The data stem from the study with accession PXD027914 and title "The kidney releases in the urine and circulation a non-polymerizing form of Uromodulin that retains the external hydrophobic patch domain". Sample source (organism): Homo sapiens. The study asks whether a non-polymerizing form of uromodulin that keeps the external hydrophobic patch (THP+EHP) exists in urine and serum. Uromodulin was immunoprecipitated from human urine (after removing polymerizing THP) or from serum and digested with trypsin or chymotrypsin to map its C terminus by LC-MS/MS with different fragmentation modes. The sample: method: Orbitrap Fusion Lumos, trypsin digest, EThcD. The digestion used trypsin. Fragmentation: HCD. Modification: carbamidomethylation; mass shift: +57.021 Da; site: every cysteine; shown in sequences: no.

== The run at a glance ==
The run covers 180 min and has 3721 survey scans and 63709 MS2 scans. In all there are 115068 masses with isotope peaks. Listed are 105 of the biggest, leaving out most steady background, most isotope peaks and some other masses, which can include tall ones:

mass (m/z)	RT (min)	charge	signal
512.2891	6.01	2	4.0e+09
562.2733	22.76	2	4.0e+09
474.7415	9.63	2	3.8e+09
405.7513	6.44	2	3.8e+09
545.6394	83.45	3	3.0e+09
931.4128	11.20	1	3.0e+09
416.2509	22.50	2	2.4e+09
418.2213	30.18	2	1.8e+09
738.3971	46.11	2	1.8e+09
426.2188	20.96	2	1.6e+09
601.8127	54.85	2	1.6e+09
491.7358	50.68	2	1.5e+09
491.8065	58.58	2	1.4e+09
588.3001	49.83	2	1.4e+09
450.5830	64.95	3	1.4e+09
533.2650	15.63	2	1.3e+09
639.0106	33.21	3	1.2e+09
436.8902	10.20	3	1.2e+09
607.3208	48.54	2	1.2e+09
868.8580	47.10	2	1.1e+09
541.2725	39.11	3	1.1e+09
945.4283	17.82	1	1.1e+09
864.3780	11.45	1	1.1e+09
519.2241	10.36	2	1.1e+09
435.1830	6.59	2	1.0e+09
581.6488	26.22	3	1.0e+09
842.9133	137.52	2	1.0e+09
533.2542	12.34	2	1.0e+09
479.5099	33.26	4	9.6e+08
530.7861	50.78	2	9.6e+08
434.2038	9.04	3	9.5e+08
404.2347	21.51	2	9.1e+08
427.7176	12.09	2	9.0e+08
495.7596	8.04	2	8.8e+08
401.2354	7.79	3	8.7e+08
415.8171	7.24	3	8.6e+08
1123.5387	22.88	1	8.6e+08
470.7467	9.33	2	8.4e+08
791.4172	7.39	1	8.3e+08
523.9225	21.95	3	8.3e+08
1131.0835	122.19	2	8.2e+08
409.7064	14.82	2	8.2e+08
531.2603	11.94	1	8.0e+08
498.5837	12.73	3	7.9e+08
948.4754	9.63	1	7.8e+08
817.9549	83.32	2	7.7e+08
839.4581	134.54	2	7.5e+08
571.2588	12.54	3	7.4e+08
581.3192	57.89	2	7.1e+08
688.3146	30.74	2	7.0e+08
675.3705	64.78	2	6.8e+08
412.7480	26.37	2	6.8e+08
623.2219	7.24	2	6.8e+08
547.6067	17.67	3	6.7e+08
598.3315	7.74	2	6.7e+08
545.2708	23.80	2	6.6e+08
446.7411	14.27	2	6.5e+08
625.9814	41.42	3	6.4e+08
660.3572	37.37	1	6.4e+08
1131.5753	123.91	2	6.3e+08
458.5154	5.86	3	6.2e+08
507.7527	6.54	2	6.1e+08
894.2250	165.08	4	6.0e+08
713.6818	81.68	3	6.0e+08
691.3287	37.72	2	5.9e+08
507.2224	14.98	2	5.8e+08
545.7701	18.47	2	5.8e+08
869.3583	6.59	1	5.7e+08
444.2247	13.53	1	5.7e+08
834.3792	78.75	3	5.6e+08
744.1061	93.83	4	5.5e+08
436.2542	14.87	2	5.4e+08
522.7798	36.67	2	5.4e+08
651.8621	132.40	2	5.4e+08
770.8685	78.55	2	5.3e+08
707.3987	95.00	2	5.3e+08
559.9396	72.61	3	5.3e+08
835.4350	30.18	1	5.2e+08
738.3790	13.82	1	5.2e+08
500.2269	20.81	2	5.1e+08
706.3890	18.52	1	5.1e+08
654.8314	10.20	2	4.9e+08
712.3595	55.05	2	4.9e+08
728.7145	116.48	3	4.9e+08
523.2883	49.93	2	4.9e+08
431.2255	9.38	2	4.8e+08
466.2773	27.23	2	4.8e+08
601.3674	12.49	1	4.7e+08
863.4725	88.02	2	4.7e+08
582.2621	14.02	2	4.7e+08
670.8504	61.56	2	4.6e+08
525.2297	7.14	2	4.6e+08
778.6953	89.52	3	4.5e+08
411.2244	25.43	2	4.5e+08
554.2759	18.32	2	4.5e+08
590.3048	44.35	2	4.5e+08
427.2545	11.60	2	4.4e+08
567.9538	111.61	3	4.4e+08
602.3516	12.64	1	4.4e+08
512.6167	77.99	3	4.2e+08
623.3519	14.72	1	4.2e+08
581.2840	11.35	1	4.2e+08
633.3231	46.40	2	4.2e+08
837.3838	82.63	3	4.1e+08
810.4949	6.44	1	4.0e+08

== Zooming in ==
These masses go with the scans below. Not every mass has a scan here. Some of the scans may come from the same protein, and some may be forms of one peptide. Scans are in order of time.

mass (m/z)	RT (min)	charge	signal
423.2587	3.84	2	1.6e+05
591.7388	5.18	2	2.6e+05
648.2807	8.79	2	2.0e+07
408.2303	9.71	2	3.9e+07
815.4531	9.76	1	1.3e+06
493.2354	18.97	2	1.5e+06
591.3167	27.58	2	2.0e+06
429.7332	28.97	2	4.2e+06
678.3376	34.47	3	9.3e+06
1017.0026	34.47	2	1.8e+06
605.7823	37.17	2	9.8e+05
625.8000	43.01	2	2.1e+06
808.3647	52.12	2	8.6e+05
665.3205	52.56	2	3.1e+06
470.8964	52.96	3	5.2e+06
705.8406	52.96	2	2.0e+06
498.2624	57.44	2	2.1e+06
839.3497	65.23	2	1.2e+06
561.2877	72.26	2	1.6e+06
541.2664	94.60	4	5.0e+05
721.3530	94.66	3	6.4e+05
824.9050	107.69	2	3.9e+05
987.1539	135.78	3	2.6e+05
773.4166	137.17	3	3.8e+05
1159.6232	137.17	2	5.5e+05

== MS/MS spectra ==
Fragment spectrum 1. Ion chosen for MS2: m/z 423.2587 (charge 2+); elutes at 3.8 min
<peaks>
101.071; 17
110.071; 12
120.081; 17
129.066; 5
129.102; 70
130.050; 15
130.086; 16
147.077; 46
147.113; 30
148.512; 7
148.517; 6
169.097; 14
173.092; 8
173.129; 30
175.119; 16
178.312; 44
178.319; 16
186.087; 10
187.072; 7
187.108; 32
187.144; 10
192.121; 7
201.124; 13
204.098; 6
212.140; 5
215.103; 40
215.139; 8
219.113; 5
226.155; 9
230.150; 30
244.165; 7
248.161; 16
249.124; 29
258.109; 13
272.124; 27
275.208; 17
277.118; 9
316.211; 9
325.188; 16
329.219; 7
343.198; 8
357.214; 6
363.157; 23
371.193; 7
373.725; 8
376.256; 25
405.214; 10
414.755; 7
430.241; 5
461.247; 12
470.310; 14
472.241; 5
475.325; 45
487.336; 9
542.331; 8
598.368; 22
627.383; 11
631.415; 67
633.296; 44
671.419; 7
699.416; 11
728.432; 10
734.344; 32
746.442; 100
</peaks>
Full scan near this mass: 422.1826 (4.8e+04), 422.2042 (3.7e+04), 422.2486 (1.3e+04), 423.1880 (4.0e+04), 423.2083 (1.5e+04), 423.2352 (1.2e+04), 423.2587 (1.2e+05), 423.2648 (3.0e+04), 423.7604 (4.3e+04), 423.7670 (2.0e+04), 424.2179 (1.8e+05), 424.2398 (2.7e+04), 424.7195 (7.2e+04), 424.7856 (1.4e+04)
Fragment assignments: y1 +K 147.113; y2 +K 275.208; y3 +T 376.256; y4 +V 475.325; y6 +GV 631.415; y6++ 316.211; y7 +D 746.442; y7++ 373.725; b2 +VD 215.103; b3 +G 272.124; b4 +V 371.193; y1-H2O 129.102; y1-NH3 130.086; y7-H2O 728.432; a2 187.108; a4 343.198; int. VTK 329.219; int. GVVT 357.214
Best hit: VDGVVTKK
Confidence: confident
Close rivals: none
Source protein: Klotho (KL, Q9UEF7)

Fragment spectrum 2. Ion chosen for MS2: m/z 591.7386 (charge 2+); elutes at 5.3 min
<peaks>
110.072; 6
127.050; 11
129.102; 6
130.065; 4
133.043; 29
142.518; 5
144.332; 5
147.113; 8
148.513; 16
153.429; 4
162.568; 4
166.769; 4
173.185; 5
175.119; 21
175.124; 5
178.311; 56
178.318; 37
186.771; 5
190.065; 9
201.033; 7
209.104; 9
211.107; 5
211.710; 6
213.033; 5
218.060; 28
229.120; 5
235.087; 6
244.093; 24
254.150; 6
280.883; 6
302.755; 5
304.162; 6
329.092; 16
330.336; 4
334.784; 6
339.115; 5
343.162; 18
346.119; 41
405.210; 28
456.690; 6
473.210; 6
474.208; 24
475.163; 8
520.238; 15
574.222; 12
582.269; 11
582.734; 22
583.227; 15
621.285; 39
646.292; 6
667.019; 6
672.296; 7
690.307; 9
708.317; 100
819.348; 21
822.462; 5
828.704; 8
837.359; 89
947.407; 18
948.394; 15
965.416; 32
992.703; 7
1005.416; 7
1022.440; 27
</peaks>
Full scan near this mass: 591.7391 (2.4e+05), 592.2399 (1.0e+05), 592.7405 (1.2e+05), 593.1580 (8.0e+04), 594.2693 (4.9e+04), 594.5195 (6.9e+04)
Fragment assignments: y1 +R 175.119; y2 +E 304.162; y3 +T 405.210; y4 +D 520.238; y5 +T 621.285; y6 +S 708.317; y7 +E 837.359; y8 +Q 965.416; y9 +G 1022.440; b2 +CG 218.060; b3 +Q 346.119; b4 +E 475.163; y6-H2O 690.307; y7-H2O 819.348; y8-H2O 947.407; y8-NH3 948.394; y8-H2O++ 474.208; y9-NH3 1005.416; b3-NH3 329.092; a1 133.043; a2 190.065; precursor-H2O++ 582.734; precursor-NH3++ 583.227
Best hit: CGQESTDTER
Confidence: confident
Close rivals: none
Source protein: Mannan-binding lectin serine protease 2 (MASP2, O00187)

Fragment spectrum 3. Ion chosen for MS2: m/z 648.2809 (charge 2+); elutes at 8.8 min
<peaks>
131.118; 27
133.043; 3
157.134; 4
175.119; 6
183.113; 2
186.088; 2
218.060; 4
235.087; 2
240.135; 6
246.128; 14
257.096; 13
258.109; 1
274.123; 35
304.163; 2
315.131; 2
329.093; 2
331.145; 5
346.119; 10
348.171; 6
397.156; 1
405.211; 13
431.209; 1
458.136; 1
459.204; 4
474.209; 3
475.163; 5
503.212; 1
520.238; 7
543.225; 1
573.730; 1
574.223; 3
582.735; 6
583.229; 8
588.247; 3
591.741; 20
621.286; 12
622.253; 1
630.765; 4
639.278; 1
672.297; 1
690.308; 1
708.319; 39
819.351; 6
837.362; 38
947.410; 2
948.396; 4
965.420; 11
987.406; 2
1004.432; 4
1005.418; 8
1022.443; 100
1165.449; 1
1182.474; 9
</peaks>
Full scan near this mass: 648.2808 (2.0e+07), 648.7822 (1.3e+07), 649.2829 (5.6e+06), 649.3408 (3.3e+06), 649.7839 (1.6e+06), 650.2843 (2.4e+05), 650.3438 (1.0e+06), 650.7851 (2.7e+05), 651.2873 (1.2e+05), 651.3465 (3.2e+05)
Compared with scan 2, the neutral mass is about 113.08 Da heavier. Shared peaks include scan 2's y2, y3, y4, y5, y6, y7, y8 and y9. Moved by the same mass: scan 2's b2 to 331.145 (b3 here), b3 to 459.204 (b4 here), b4 to 588.247 (b5 here).
Fragment assignments: y1 +R 175.119; y2 +E 304.163; y3 +T 405.211; y4 +D 520.238; y5 +T 621.286; y6 +S 708.319; y7 +E 837.362; y8 +Q 965.420; y9 +G 1022.443; y10 +C 1182.474; y10++ 591.741; b2 +LC 274.123; b3 +G 331.145; b4 +Q 459.204; b5 +E 588.247; y4-NH3 503.212; y6-H2O 690.308; y7-H2O 819.351; y8-H2O 947.410; y8-NH3 948.396; y8-H2O++ 474.209; y9-H2O 1004.432; y9-NH3 1005.418; y10-NH3 1165.449; y10-H2O++ 582.735; y10-NH3++ 583.229; a2 246.128; a4 431.209; precursor-H2O++ 639.278; int. GQ 186.088; int. CG 218.060; int. QE 258.109; int. GQE 315.131; int. CGQ 346.119; int. CGQE 475.163; imm. C(cam) 133.043
Best hit: LCGQESTDTER
Confidence: confident
Close rivals: none
Source protein: Mannan-binding lectin serine protease 2 (MASP2, O00187)

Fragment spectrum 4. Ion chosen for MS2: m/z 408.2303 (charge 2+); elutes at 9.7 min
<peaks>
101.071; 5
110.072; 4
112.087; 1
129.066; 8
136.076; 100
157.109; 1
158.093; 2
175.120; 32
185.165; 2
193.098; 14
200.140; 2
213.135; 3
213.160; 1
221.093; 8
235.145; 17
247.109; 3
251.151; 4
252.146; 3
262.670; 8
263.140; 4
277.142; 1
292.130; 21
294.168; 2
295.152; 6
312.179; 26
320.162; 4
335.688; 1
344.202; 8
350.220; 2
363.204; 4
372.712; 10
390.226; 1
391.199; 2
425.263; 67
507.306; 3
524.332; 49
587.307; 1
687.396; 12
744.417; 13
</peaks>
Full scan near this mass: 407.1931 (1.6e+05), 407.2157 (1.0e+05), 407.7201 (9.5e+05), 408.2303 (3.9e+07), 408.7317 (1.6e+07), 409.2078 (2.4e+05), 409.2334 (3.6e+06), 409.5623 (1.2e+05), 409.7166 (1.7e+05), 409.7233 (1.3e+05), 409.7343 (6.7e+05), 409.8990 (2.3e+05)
Fragment assignments: y1 +R 175.120; y2 +H 312.179; y3 +L 425.263; y4 +V 524.332; y4++ 262.670; y5 +Y 687.396; y5++ 344.202; y6 +G 744.417; y6++ 372.712; b2 +AG 129.066; b3 +Y 292.130; b4 +V 391.199; y1-H2O 157.109; y1-NH3 158.093; y2-H2O 294.168; y2-NH3 295.152; y4-NH3 507.306; y5-NH3++ 335.688; a2 101.071; a4 363.204; int. VL-CO 185.165; int. GY-CO 193.098; int. VL 213.160; int. GY 221.093; int. YV-CO 235.145; int. LH 251.151; int. YV 263.140; int. GYV 320.162; int. VLH 350.220; imm. H 110.072; imm. R-NH3 112.087; imm. Y 136.076
Best hit: AGYVLHR
Confidence: confident
Close rivals: none
Source protein: Mannan-binding lectin serine protease 2 (MASP2, O00187)

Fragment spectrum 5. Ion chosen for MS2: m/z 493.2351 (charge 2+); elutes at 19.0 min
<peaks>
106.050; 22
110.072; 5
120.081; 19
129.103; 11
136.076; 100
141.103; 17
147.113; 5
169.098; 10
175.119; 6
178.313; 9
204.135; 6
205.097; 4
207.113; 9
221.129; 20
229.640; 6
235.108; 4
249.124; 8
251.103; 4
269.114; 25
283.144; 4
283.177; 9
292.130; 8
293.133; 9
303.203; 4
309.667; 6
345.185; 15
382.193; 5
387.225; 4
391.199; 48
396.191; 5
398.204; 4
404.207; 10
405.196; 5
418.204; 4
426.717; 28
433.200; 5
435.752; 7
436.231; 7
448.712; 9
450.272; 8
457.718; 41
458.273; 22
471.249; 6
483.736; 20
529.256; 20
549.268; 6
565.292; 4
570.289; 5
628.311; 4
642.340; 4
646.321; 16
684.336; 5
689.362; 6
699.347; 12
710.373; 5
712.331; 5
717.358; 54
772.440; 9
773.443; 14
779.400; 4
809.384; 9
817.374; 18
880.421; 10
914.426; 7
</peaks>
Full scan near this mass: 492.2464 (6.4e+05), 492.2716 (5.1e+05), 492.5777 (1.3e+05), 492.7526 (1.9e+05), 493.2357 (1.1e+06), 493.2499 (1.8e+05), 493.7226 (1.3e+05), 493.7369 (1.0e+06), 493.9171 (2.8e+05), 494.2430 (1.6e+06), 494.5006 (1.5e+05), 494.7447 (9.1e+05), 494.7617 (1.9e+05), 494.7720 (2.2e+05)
Fragment assignments: y1 +S 106.050; y2 +Y 269.114; y7 817.374; y8 +P 914.426; y8++ 457.718; b2 +AP 169.098; b6 570.289; b7 +F 717.358; b8 +Y 880.421; y2-H2O 251.103; y8-H2O++ 448.712; b7-H2O 699.347; a2 141.103; a7 689.362; int. TF-CO 221.129; int. TF 249.124; int. PGK 283.177; int. PGKD 398.204; int. PGKDTF 646.321; imm. F 120.081; imm. Y 136.076
Best hit: APGKDTFYS
Confidence: confident
Close rivals: none
Source protein: Mannan-binding lectin serine protease 2 (MASP2, O00187)

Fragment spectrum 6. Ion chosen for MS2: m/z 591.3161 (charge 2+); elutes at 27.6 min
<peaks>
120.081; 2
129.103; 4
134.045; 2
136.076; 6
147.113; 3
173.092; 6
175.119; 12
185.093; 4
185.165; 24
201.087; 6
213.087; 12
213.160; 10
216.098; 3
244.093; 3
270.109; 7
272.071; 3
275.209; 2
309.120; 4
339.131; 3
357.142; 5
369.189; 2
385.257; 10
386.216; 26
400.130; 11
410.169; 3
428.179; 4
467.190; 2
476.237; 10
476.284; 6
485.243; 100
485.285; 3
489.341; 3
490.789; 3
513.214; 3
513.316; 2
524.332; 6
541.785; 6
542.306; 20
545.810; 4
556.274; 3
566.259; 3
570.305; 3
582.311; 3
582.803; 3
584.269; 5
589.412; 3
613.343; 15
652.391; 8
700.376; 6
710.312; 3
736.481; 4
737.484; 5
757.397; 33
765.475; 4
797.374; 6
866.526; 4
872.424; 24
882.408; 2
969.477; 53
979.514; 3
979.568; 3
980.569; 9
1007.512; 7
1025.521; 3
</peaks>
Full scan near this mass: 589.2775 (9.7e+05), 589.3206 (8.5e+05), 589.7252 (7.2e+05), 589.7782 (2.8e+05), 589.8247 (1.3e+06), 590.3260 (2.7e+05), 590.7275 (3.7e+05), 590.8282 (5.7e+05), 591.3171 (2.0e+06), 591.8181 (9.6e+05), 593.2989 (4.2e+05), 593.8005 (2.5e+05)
Fragment assignments: y1 +R 175.119; y3 +PN 386.216; y4 +V 485.285; y5 +G 542.306; y6 +A 613.343; y7 +S 700.376; y8 +G 757.397; y9 +N[+0.9840] 872.424; y10 +P 969.477; y10++ 485.243; y11++ +L 541.785; b2 +VL 213.160; b11 1007.512; y3-NH3 369.189; y10-H2O++ 476.237; a2 185.165; precursor-H2O++ 582.311; precursor-NH3++ 582.803; int. PN[+0.9840]-CO 185.093; int. PN[+0.9840] 213.087; int. GSA 216.098; int. PN[+0.9840]G 270.109; int. PN[+0.9840]GS 357.142; int. PN[+0.9840]GSA 428.179
Best hit: VLPN[+0.9840]GSAGVPNR
Confidence: confident
Close rivals: none
Source protein: Klotho (KL, Q9UEF7)

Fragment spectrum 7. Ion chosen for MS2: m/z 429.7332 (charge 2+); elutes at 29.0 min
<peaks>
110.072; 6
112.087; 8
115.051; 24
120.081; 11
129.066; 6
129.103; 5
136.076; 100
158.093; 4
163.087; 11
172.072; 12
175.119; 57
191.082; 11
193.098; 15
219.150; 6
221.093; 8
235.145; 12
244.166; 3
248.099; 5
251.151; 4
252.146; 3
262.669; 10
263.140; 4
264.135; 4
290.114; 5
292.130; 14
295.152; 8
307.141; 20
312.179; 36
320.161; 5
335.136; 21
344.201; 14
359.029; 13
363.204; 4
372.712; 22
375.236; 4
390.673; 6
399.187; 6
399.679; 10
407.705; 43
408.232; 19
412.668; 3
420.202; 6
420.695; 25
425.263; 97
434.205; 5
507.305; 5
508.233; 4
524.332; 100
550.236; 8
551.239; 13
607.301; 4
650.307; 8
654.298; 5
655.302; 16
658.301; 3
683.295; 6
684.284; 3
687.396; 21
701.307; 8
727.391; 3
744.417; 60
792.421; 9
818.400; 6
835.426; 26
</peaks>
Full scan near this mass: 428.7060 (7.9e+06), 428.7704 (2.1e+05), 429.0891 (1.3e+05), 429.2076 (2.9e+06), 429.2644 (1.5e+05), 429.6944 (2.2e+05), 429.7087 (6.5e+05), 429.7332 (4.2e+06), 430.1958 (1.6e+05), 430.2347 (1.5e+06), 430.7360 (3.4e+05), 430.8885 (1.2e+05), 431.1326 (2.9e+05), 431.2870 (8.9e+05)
Relative to scan 4, the neutral mass is about 43.01 Da heavier. Recurring here: scan 4's y2, y3, y4, y4++, y5, y5++, y6 and y6++. Moved by the same mass: that scan's b2 to 172.072, b3 to 335.136, b4 to 434.205.
Fragment assignments: y1 +R 175.119; y2 +H 312.179; y3 +L 425.263; y4 +V 524.332; y4++ 262.669; y5 +Y 687.396; y5++ 344.201; y6 +G 744.417; y6++ 372.712; b1 +[+43.0058]-A 115.051; b2 +G 172.072; b3 +Y 335.136; b4 +V 434.205; y1-NH3 158.093; y2-NH3 295.152; y3-NH3 408.232; y4-NH3 507.305; y6-NH3 727.391; a3 307.141; int. GY-CO 193.098; int. GY 221.093; int. YV-CO 235.145; int. LH 251.151; int. YV 263.140; int. GYV 320.161; imm. H 110.072; imm. R-NH3 112.087; imm. Y 136.076
Best hit: [+43.0058]-AGYVLHR
Confidence: probable
Close rivals: none
Source protein: Mannan-binding lectin serine protease 2 (MASP2, O00187)

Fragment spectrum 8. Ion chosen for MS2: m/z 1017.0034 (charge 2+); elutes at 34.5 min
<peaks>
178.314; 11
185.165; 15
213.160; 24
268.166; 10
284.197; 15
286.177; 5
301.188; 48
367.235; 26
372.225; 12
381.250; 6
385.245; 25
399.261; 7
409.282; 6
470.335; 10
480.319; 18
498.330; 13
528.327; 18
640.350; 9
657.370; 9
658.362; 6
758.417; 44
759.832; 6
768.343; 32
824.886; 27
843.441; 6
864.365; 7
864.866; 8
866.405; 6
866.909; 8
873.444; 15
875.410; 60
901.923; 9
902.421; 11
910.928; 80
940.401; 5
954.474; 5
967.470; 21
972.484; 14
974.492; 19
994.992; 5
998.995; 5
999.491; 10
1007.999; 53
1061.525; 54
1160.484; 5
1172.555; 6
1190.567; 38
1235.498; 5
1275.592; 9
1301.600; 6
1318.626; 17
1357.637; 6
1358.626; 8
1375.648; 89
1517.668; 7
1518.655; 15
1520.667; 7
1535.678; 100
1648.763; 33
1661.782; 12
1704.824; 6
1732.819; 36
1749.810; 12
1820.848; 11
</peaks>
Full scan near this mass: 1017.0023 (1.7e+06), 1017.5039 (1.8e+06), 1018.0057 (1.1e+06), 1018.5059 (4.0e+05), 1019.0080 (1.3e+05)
Fragment assignments: y3 +PGK 301.188; y4 +A 372.225; y5 +R 528.327; y6 +E 657.370; y7 +T 758.417; y8 +D 873.444; y9 +T 974.492; y10 +S 1061.525; y11 +E 1190.567; y12 +Q 1318.626; y13 +G 1375.648; y14 +C 1535.678; y14++ 768.343; y15 +L 1648.763; y15++ 824.886; y16 +T 1749.810; y16++ 875.410; y17 +A 1820.848; y17++ 910.928; y18++ +L 967.470; b2 +VL 213.160; b3 +A 284.197; b4 +T 385.245; b5 +L 498.330; b6 +C 658.362; b8 +GQ 843.441; b9 +E 972.484; b12 +STD 1275.592; b15 +TER 1661.782; b16 +A 1732.819; b16++ 866.909; y11-H2O 1172.555; y12-NH3 1301.600; y13-H2O 1357.637; y14-H2O 1517.668; y14-NH3 1518.655; y14-NH3++ 759.832; y16-H2O++ 866.405; y17-H2O++ 901.923; y17-NH3++ 902.421; b4-H2O 367.235; b5-H2O 480.319; b6-H2O 640.350; b9-H2O 954.474; b13-H2O 1358.626; a2 185.165; a5 470.335; a16 1704.824; precursor-H2O++ 1007.999; int. LAT-H2O 268.166; int. LAT 286.177; int. LATL 399.261
Best hit: VLATLCGQESTDTERAPGK
Confidence: confident
Close rivals: none
Source protein: Mannan-binding lectin serine protease 2 (MASP2, O00187)

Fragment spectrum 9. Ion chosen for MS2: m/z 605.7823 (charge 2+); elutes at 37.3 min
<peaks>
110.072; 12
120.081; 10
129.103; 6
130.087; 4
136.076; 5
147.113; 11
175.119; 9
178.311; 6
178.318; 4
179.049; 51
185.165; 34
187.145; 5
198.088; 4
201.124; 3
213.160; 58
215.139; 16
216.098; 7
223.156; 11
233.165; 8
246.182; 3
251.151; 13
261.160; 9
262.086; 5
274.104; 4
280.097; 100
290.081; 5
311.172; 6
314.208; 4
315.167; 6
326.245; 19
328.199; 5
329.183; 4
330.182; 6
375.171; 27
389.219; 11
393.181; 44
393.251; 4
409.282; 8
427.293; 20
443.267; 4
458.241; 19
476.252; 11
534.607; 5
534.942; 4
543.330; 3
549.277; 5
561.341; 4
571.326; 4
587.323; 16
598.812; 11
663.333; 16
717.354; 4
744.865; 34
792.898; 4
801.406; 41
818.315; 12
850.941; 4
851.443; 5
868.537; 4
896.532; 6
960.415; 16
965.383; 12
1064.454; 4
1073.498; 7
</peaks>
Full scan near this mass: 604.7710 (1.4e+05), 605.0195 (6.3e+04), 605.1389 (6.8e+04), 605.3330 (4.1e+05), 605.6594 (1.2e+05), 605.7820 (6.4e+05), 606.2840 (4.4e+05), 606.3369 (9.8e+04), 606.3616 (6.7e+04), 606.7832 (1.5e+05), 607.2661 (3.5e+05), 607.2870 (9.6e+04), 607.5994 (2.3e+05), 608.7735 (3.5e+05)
Fragment assignments: y1 +K 147.113; y2 +V 246.182; y3 +F 393.251; y7 960.415; y8 +L 1073.498; b2 +HL 251.151; b6 818.315; b7 +F 965.383; b8 +V 1064.454; y1-H2O 129.103; y1-NH3 130.087; a2 223.156; imm. H 110.072; imm. F 120.081; imm. Y 136.076
Best hit: HLCEYDFVK
Confidence: likely
Close rivals: none
Source protein: Mannan-binding lectin serine protease 2 (MASP2, O00187), if the peptide is right

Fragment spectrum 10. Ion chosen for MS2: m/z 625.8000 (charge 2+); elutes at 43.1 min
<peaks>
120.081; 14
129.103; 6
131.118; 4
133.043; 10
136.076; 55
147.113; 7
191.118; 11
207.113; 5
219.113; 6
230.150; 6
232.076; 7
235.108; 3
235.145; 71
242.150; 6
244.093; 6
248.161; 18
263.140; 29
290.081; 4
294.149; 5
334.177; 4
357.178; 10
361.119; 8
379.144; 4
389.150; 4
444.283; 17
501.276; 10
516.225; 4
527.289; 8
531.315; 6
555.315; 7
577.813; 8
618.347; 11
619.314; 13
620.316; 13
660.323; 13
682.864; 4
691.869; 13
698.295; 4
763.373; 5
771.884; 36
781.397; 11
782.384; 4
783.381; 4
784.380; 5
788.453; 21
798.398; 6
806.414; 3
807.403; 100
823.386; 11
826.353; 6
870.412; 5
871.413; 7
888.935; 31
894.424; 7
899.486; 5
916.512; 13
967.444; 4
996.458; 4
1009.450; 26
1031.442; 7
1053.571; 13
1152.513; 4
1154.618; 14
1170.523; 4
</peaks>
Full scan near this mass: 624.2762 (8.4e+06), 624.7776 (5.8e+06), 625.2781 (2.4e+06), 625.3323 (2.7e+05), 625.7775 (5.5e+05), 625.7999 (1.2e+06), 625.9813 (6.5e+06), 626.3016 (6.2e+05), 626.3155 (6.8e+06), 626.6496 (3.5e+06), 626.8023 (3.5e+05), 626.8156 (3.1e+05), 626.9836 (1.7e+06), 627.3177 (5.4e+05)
Fragment assignments: y6 660.323; y7 +Y 823.386; y8 +A 894.424; y9 +D 1009.450; b2 +LQ 242.150; b3 +D 357.178; imm. Y 136.076
Best hit: LQDAYGGWANR
Confidence: probable
Close rivals: none
Source protein: Klotho (KL, Q9UEF7)

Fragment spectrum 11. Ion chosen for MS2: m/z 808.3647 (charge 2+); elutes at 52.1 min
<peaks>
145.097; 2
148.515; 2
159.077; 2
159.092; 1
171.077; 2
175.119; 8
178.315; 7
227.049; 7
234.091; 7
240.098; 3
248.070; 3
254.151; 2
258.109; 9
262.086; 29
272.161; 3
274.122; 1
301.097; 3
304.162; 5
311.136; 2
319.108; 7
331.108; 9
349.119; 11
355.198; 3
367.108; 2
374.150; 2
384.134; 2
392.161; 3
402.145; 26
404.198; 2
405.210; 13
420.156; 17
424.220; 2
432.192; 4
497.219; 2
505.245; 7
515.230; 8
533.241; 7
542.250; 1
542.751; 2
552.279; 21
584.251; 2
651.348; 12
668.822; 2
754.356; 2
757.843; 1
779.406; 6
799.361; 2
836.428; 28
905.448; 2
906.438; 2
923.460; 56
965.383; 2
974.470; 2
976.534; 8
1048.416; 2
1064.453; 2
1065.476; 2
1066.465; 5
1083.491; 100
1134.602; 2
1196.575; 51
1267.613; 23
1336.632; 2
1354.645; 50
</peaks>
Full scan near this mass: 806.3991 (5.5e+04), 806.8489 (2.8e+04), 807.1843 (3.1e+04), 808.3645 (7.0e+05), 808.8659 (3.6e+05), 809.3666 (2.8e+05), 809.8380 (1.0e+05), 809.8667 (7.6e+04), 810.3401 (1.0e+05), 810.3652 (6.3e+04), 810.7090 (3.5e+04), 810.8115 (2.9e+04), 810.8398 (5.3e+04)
Fragment assignments: y1 +R 175.119; y2 +Q[+0.9840] 304.162; y3 +T 405.210; y4 +F 552.279; y5 +V 651.348; y6 +Q 779.406; y7 +G 836.428; y8 +S 923.460; y9 +C 1083.491; y9++ 542.250; y10 +L 1196.575; y11 +A 1267.613; y12 +S 1354.645; y13++ +C 757.843; b2 +TC 262.086; b3 +S 349.119; b4 +A 420.156; b5 +L 533.241; b9 965.383; b10 +V 1064.453; y8-H2O 905.448; y8-NH3 906.438; y9-H2O 1065.476; y9-NH3 1066.465; y12-H2O 1336.632; y12-H2O++ 668.822; b3-H2O 331.108; b4-H2O 402.145; b5-H2O 515.230; a2 234.091; a4 392.161; a5 505.245; precursor-H2O++ 799.361; int. SA 159.077; int. CS 248.070; int. SAL-H2O 254.151; int. SAL 272.161; int. LC 274.122; int. CSA-H2O 301.097; int. CSA 319.108; int. CSAL 432.192; y9++ iso1 542.751
Best hit: TCSALCSGQVFTQ[+0.9840]R
Confidence: confident
Close rivals: none
Source protein: Mannan-binding lectin serine protease 2 (MASP2, O00187)

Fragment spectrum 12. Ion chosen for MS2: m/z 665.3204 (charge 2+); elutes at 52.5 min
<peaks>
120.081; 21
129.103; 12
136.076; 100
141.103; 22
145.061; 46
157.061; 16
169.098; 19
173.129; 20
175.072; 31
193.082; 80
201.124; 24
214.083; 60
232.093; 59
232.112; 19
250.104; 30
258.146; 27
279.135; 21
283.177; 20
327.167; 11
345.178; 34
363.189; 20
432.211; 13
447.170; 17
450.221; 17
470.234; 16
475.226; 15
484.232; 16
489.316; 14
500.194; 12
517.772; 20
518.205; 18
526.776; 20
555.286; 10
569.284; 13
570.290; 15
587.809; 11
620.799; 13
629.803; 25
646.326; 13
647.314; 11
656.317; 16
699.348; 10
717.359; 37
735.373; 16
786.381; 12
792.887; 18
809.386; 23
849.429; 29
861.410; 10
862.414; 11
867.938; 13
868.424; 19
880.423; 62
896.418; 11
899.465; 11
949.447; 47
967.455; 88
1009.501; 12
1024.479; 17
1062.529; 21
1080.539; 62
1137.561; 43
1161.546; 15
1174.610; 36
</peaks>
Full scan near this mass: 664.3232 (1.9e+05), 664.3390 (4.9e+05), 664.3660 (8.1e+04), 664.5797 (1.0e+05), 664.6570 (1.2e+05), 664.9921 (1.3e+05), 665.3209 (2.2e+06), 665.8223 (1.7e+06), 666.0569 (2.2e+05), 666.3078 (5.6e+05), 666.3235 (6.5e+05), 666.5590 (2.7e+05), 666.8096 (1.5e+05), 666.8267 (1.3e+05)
Compared with scan 5, this peptide measures about 344.17 Da heavier. The peaks in common include that scan's b2, b6, b7 and b8. Shifted by that mass, divided by the ion's charge: scan 5's y1 to 450.221 (y5 here), y7 to 1161.546 (y11 here), y8++ to 629.803 (y12++ here).
Fragment assignments: y2 +SS 193.082; y3 +G 250.104; y4 +L 363.189; y5 +S 450.221; y11 1161.546; y12++ +P 629.803; b2 +AP 169.098; b6 570.290; b7 +F 717.359; b8 +Y 880.423; b9 +S 967.455; b9++ 484.232; b10 +L 1080.539; b11 +G 1137.561; b11++ 569.284; y2-H2O 175.072; y3-H2O 232.093; y4-H2O 345.178; y5-H2O 432.211; y12-H2O++ 620.799; b7-H2O 699.348; b8-H2O 862.414; b9-H2O 949.447; b9-H2O++ 475.226; b10-H2O 1062.529; a2 141.103; precursor-H2O++ 656.317; int. GS 145.061; int. SL-CO 173.129; int. SL 201.124; int. SLG 258.146; int. PGK 283.177; int. PGKDTF 646.326; imm. F 120.081; imm. Y 136.076
Best hit: APGKDTFYSLGSS
Confidence: confident
Close rivals: none
Source protein: Mannan-binding lectin serine protease 2 (MASP2, O00187)

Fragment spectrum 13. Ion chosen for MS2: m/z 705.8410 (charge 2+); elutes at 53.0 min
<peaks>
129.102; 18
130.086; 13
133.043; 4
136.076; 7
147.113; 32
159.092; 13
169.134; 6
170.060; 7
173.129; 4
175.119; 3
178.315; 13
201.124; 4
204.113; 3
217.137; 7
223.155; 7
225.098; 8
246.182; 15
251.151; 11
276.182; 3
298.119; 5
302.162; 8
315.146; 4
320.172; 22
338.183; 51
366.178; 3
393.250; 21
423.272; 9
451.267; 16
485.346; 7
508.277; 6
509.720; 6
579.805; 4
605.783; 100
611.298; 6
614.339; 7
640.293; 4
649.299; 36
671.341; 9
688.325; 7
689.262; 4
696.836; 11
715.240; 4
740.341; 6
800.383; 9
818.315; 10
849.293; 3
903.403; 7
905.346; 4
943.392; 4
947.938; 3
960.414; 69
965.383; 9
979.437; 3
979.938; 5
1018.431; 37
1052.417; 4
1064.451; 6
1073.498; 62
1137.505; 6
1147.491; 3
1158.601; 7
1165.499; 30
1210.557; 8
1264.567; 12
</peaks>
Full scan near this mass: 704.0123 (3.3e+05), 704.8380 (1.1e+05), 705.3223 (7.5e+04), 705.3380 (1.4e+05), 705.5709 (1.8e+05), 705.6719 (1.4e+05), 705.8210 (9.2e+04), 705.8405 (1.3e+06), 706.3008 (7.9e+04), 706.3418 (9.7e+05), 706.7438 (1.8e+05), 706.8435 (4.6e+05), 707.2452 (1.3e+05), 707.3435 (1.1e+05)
Fragment assignments: y1 +K 147.113; y2 +V 246.182; y3 +F 393.250; y4 +D 508.277; y5 +Y 671.341; y6 +E 800.383; y7 +C 960.414; y8 +L 1073.498; y9 +H 1210.557; y9++ 605.783; y10++ +S 649.299; b2 +LS 201.124; b3 +H 338.183; b4 +L 451.267; b5 +C 611.298; b6 +E 740.341; b7 +Y 903.403; b8 +D 1018.431; b8++ 509.720; b9 +F 1165.499; b10 +V 1264.567; y1-H2O 129.102; y1-NH3 130.086; y7-NH3 943.392; y10-H2O++ 640.293; b3-H2O 320.172; b9-H2O 1147.491; a2 173.129; a4 423.272; a9 1137.505; precursor-H2O++ 696.836; int. HL-CO 223.155; int. SH 225.098; int. HL 251.151; imm. C(cam) 133.043; imm. Y 136.076
Best hit: LSHLCEYDFVK
Confidence: confident
Close rivals: none
Source protein: Mannan-binding lectin serine protease 2 (MASP2, O00187)

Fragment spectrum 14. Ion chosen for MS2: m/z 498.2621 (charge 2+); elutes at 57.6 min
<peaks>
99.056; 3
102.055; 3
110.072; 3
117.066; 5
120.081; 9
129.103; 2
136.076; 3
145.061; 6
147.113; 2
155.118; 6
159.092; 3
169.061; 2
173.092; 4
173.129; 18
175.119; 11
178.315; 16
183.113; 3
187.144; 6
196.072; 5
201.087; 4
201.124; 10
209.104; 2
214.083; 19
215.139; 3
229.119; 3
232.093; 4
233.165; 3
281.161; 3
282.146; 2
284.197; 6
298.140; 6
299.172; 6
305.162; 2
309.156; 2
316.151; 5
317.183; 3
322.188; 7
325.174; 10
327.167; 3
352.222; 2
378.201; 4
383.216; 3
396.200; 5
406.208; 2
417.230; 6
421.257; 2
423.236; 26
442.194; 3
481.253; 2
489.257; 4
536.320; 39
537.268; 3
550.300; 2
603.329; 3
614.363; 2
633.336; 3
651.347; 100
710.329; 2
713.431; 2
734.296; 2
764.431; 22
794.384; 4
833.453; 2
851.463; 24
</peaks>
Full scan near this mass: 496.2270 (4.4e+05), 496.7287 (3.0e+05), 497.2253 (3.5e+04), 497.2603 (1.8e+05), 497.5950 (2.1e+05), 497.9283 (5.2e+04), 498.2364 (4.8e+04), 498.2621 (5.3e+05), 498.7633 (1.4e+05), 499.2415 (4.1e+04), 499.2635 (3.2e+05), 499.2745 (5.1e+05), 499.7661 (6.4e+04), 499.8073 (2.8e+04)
Fragment assignments: y1 +R 175.119; y2 +F 322.188; y3 +T 423.236; y4 +I 536.320; y5 +D 651.347; y6 +L 764.431; y7 +S 851.463; b2 +GS 145.061; b3 +S 232.093; y2-NH3 305.162; y3-NH3 406.208; y5-H2O 633.336; y7-H2O 833.453; y7-H2O++ 417.230; b3-H2O 214.083; b4-H2O 327.167; b5-H2O 442.194; a2 117.066; precursor-H2O++ 489.257; int. SL-CO 173.129; int. SL-H2O 183.113; int. IT-CO 187.144; int. SL 201.124; int. IT 215.139; int. LD 229.119; int. SLD-H2O 298.140; int. SLD 316.151; imm. F 120.081
Best hit: GSSLDITFR
Confidence: confident
Close rivals: none
Source protein: Mannan-binding lectin serine protease 2 (MASP2, O00187)

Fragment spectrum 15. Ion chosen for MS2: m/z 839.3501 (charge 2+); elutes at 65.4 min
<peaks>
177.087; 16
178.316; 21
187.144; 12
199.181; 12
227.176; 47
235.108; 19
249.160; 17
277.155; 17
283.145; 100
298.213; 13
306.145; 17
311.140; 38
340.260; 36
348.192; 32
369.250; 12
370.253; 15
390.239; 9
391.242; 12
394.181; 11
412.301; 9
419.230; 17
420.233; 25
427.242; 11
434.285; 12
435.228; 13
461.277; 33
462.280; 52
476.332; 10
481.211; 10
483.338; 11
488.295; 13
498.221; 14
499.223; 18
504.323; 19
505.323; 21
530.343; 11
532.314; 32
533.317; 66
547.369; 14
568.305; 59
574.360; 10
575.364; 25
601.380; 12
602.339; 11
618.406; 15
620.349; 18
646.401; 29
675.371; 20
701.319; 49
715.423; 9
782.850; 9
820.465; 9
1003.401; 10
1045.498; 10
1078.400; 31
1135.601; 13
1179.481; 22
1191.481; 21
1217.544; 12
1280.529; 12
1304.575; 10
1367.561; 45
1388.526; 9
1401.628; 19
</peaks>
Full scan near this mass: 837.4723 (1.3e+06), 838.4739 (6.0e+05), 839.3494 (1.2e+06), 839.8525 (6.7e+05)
Fragment assignments: y2 +TG 177.087; y10 1179.481; y11 +T 1280.529; y12 +S 1367.561; b2 +YF 311.140; b4 +ST 499.223; b11 1388.526; b4-H2O 481.211; a2 283.145
Best hit: YFSTTEDYDHEITG
Confidence: probable
Close rivals: none
Source protein: Pancreatic adenocarcinoma up-regulated factor (ZG16B, Q96DA0)

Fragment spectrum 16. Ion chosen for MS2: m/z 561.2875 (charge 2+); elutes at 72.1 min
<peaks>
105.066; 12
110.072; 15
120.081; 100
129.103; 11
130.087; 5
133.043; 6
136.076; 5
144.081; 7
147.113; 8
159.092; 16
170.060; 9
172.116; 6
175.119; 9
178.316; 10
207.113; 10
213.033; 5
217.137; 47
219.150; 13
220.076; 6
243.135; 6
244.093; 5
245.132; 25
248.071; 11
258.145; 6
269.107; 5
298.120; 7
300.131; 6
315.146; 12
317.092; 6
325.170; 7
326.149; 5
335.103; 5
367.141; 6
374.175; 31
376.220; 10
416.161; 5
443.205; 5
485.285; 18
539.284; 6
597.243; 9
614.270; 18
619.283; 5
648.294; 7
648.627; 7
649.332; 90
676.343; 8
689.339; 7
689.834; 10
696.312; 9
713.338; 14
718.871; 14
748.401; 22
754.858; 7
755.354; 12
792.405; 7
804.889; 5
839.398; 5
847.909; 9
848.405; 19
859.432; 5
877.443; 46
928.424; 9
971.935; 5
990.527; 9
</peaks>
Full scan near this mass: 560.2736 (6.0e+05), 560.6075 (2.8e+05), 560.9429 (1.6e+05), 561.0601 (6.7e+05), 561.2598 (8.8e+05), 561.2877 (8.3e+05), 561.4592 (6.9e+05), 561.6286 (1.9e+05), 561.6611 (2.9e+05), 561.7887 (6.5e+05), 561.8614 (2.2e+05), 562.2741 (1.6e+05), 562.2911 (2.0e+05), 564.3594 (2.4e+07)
Fragment assignments: y1 +R 175.119; y5 649.332; y5++ 325.170; y6 +V 748.401; y7 +E 877.443; y8 +L 990.527; b2 +ML 245.132; b3 +E 374.175; y7-H2O 859.432; a2 217.137; imm. Y 136.076
Best hit: MLEVPYVDR
Confidence: confident
Close rivals: none
Source protein: Coagulation factor X (F10, P00742)

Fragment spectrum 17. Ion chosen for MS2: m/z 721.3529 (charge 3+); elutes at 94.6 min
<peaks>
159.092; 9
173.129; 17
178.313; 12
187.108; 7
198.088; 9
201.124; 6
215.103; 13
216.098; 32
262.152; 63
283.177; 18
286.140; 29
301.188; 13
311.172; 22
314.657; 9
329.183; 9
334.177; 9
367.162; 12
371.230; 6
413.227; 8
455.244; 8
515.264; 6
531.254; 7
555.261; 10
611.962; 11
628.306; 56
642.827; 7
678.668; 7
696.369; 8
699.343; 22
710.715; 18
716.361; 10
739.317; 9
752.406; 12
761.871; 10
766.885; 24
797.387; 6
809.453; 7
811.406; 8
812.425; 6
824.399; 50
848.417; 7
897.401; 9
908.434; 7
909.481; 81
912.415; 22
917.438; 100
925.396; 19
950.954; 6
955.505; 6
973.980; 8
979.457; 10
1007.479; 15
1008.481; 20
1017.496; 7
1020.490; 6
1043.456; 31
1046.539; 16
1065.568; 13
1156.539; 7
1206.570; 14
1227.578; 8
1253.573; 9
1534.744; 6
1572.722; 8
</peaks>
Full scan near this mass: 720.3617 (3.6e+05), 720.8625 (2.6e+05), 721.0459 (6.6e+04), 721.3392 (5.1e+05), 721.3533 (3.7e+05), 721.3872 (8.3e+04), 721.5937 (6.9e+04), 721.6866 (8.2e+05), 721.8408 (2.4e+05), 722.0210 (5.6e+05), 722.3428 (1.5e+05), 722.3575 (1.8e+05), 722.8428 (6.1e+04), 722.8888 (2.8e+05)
Fragment assignments: y2 +SR 262.152; y5 +PGD 531.254; y6 +P 628.306; y6++ 314.657; y7 +A 699.343; y8 +L 812.425; y9 +P 909.481; y9++ 455.244; y10 +H 1046.539; y12++ +TH 642.827; y13++ +F 716.361; y14++ +T 766.885; y15++ +D 824.399; y16++ +W 917.438; y17++ +I 973.980; y18++ +S 1017.496; y18+++ 678.668; b3 +GAS 216.098; b4 +I 329.183; b5 +W 515.264; b9 979.457; b11 +HH 1253.573; b14 +PLA 1534.744; b18++ 950.954; y16-H2O++ 908.434; b3-H2O 198.088; b4-H2O 311.172; a4 301.188; int. SI-CO 173.129; int. SI 201.124; int. PPGD 367.162; imm. W 159.092
Best hit: GASIWDTFTHHPLAPPGDSR
Confidence: confident
Close rivals: none
Source protein: Klotho (KL, Q9UEF7)
Likely interfering peptide: VDALMDEINFM[+15.9949]K, 2+, precursor 721.34. Ions: b2 215.103; b3 286.140; y4 555.261; y6 797.387; y7 912.415; y8 1043.456; y9 1156.539; y10 1227.578

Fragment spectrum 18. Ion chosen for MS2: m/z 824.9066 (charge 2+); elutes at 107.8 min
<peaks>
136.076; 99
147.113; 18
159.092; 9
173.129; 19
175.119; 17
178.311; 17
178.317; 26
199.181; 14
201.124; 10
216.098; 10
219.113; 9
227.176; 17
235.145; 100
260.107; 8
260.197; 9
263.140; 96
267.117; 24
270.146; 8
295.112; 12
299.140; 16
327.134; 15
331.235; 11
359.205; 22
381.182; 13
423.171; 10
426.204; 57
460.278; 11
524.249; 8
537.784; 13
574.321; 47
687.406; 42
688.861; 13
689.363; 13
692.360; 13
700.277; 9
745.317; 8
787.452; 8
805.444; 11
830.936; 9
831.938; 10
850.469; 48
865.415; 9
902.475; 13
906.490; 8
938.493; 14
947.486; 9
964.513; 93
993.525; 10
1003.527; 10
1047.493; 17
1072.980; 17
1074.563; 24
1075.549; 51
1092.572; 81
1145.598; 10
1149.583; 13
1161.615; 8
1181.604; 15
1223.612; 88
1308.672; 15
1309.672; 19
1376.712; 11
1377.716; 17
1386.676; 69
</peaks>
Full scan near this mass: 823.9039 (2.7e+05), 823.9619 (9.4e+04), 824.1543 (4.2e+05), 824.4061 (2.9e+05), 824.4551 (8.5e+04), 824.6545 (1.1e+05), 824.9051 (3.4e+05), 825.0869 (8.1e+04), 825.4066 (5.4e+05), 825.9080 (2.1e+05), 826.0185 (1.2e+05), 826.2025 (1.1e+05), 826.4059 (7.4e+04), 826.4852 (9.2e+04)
Fragment assignments: y1 +K 147.113; y2 +L 260.197; y3 +A 331.235; y4 +E 460.278; y5 +N 574.321; y6 +I 687.406; y7 +Y 850.469; y8 +N 964.513; y9 +Q 1092.572; y10 +M 1223.612; y11 +Y 1386.676; b2 +VY 263.140; b3 +Y 426.204; y8-NH3 947.486; y9-H2O 1074.563; y9-NH3 1075.549; y9-H2O++ 537.784; a2 235.145; int. MQ 260.107; int. YM-CO 267.117; int. YM 295.112; int. YY-CO 299.140; int. YY 327.134; int. YMQ 423.171; imm. Y 136.076
Best hit: VYYMQNYINEALK
Confidence: confident
Close rivals: none
Source protein: Klotho (KL, Q9UEF7)

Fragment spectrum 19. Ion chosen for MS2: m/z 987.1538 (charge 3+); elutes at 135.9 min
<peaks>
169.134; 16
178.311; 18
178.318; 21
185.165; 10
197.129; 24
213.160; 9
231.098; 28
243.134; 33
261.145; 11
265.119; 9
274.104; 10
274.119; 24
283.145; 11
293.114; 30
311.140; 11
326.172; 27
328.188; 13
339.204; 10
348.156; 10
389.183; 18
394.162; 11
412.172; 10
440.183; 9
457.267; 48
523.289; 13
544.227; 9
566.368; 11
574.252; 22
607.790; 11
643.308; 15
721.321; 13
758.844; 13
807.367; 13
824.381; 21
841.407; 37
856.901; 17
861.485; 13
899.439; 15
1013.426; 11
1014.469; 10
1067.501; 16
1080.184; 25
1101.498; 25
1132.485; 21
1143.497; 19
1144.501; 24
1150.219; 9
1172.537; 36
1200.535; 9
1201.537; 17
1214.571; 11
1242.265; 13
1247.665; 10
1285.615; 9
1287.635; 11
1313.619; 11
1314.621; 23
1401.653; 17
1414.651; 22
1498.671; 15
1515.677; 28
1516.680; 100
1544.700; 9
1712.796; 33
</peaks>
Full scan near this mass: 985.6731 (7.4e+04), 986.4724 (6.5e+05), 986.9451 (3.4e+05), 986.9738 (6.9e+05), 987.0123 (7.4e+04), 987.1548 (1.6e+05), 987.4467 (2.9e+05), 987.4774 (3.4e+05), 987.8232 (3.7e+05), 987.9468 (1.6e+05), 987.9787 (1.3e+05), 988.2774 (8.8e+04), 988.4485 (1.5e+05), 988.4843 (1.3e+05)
Fragment assignments: y7 899.439; y8 +D 1014.469; y9 +S 1101.498; y10 +A 1172.537; y14 1544.700; y16 +PA 1712.796; y16++ 856.901; b3 +N[+0.9840]AS 274.104; b13 1247.665
Best hit: N[+0.9840]ASLPLGAPSPLQPATGDVASDSYNNVFR
Confidence: likely
Close rivals: none
Source protein: Klotho (KL, Q9UEF7), if the peptide is right

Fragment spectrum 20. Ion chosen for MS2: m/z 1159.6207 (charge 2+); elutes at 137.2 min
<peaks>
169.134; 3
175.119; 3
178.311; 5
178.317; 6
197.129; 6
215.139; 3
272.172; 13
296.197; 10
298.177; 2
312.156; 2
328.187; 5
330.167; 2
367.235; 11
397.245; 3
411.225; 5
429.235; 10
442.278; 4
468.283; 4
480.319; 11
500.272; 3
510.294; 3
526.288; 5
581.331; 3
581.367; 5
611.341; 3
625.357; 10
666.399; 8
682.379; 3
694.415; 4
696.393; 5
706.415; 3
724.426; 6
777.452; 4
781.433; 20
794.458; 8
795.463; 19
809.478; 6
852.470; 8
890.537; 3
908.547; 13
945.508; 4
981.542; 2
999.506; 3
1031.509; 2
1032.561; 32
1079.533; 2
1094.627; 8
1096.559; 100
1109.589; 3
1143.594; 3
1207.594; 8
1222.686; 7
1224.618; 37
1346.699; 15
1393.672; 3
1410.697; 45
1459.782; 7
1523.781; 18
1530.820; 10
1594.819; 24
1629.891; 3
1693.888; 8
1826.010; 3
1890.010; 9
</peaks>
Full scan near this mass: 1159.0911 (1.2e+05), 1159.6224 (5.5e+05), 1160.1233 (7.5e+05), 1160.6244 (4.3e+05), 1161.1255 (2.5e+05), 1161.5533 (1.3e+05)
Fragment assignments: y1 +R 175.119; y2 +P 272.172; y4 +GL 442.278; y7 +PNQ 781.433; y8 +A 852.470; y9 +M[+15.9949] 999.506; y10 +P 1096.559; y11 +Q 1224.618; y12 +W 1410.697; y13 +L 1523.781; y14 +A 1594.819; y15 +V 1693.888; y17 +PV 1890.010; y17++ 945.508; b3 +VN[+0.9840]I 328.187; b4 +T 429.235; b5 +P 526.288; b6 +V 625.357; b7 +V 724.426; b8 +A 795.463; b9 +L 908.547; b10 +W 1094.627; b11 +Q 1222.686; y10-CH4SO 1032.561; y10-NH3 1079.533; y11-NH3 1207.594; y12-CH4SO 1346.699; y12-NH3 1393.672; y13-CH4SO 1459.782; y14-CH4SO 1530.820; y15-CH4SO 1629.891; y17-CH4SO 1826.010; b4-H2O 411.225; b7-H2O 706.415; b8-H2O 777.452; b9-H2O 890.537; int. PV-CO 169.134; int. PV 197.129; int. IT 215.139; int. PVV 296.197; int. TPV 298.177; int. N[+0.9840]IT-H2O 312.156; int. N[+0.9840]IT 330.167; int. PVVA 367.235; int. TPVV 397.245; int. PVVAL 480.319; int. PVVALW 666.399
Best hit: VN[+0.9840]ITPVVALWQPM[+15.9949]APNQGLPR
Confidence: probable
Close rivals: none
Source protein: Klotho (KL, Q9UEF7)

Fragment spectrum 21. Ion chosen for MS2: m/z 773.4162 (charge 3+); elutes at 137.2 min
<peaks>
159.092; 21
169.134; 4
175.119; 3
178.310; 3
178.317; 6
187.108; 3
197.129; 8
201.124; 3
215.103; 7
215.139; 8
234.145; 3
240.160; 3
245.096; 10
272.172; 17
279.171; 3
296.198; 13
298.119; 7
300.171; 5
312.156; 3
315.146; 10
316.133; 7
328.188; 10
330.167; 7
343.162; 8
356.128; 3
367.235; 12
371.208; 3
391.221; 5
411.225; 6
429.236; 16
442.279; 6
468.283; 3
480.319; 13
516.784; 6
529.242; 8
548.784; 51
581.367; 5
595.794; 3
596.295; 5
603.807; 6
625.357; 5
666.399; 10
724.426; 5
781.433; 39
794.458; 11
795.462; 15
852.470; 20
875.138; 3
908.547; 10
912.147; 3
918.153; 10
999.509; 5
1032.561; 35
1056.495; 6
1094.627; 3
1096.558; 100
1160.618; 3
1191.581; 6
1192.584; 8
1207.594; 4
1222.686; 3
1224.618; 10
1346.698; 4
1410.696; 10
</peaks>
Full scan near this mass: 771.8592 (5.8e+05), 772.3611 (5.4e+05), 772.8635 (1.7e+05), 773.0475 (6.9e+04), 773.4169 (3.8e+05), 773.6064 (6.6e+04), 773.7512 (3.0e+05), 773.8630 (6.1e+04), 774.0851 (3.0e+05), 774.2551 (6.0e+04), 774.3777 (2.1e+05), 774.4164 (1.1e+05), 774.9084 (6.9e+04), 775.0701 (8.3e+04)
The same neutral mass as scan 20, in a different charge state and at about the same time. Shared peaks include scan 20's y2, y4, y7, y8, y9, y10, y11 and y12.
Fragment assignments: y1 +R 175.119; y2 +P 272.172; y4 +GL 442.279; y7 +PNQ 781.433; y7++ 391.221; y8 +A 852.470; y9 +M[+15.9949] 999.509; y10 +P 1096.558; y10++ 548.784; y11 +Q 1224.618; y12 +W 1410.696; b2 +VN[+0.9840] 215.103; b3 +I 328.188; b4 +T 429.236; b6 +PV 625.357; b7 +V 724.426; b8 +A 795.462; b9 +L 908.547; b10 +W 1094.627; b11 +Q 1222.686; y10-CH4SO 1032.561; y10-CH4SO++ 516.784; y11-CH4SO 1160.618; y11-NH3 1207.594; y12-CH4SO 1346.698; b4-H2O 411.225; a2 187.108; int. PV-CO 169.134; int. PV 197.129; int. IT 215.139; int. PM[+15.9949] 245.096; int. PVV 296.198; int. LW 300.171; int. N[+0.9840]IT-H2O 312.156; int. WQ 315.146; int. PM[+15.9949]A 316.133; int. N[+0.9840]IT 330.167; int. PVVA 367.235; int. ALW 371.208; int. PVVAL 480.319; int. PVVALW 666.399; imm. W 159.092
Best hit: VN[+0.9840]ITPVVALWQPM[+15.9949]APNQGLPR
Confidence: confident
Close rivals: none
Source protein: Klotho (KL, Q9UEF7)

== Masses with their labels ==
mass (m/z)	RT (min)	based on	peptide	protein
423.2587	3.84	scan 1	VDGVVTKK	KL
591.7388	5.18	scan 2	CGQESTDTER	MASP2
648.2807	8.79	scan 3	LCGQESTDTER	MASP2
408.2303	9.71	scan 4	AGYVLHR	MASP2
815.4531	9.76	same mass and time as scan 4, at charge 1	AGYVLHR	MASP2
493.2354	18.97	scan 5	APGKDTFYS	MASP2
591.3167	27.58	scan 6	VLPN[+0.9840]GSAGVPNR	KL
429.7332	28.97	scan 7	[+43.0058]-AGYVLHR	MASP2
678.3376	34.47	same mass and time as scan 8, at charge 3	VLATLCGQESTDTERAPGK	MASP2
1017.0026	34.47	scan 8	VLATLCGQESTDTERAPGK	MASP2
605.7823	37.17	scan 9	HLCEYDFVK (uncertain)	MASP2, if the peptide is right
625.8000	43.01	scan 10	LQDAYGGWANR	KL
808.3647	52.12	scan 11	TCSALCSGQVFTQ[+0.9840]R	MASP2
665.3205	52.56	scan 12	APGKDTFYSLGSS	MASP2
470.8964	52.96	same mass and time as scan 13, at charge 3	LSHLCEYDFVK	MASP2
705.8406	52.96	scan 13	LSHLCEYDFVK	MASP2
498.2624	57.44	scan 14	GSSLDITFR	MASP2
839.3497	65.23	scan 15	YFSTTEDYDHEITG	ZG16B
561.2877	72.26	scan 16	MLEVPYVDR	F10
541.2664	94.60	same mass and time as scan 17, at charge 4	GASIWDTFTHHPLAPPGDSR	KL
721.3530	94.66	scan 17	GASIWDTFTHHPLAPPGDSR	KL
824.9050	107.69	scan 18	VYYMQNYINEALK	KL
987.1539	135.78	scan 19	N[+0.9840]ASLPLGAPSPLQPATGDVASDSYNNVFR (uncertain)	KL, if the peptide is right
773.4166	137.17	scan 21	VN[+0.9840]ITPVVALWQPM[+15.9949]APNQGLPR	KL
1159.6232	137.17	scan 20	VN[+0.9840]ITPVVALWQPM[+15.9949]APNQGLPR	KL

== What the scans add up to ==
- Scans 1, 6, 10, 17, 18, 20 and 21: 6 peptides of Klotho (KL, Q9UEF7). These scans cover residues 86-105, 156-167, 200-210, 560-567, 629-649 and 888-900 of its 1012 residues. Scan 19 may belong here too.
- Scans 2, 3, 4, 5, 7, 8, 11, 12, 13 and 14: 9 peptides of Mannan-binding lectin serine protease 2 (MASP2, O00187). These scans cover residues 68-78, 85-118, 169-175 and 179-192 of its 686 residues. Scan 9 may belong here too.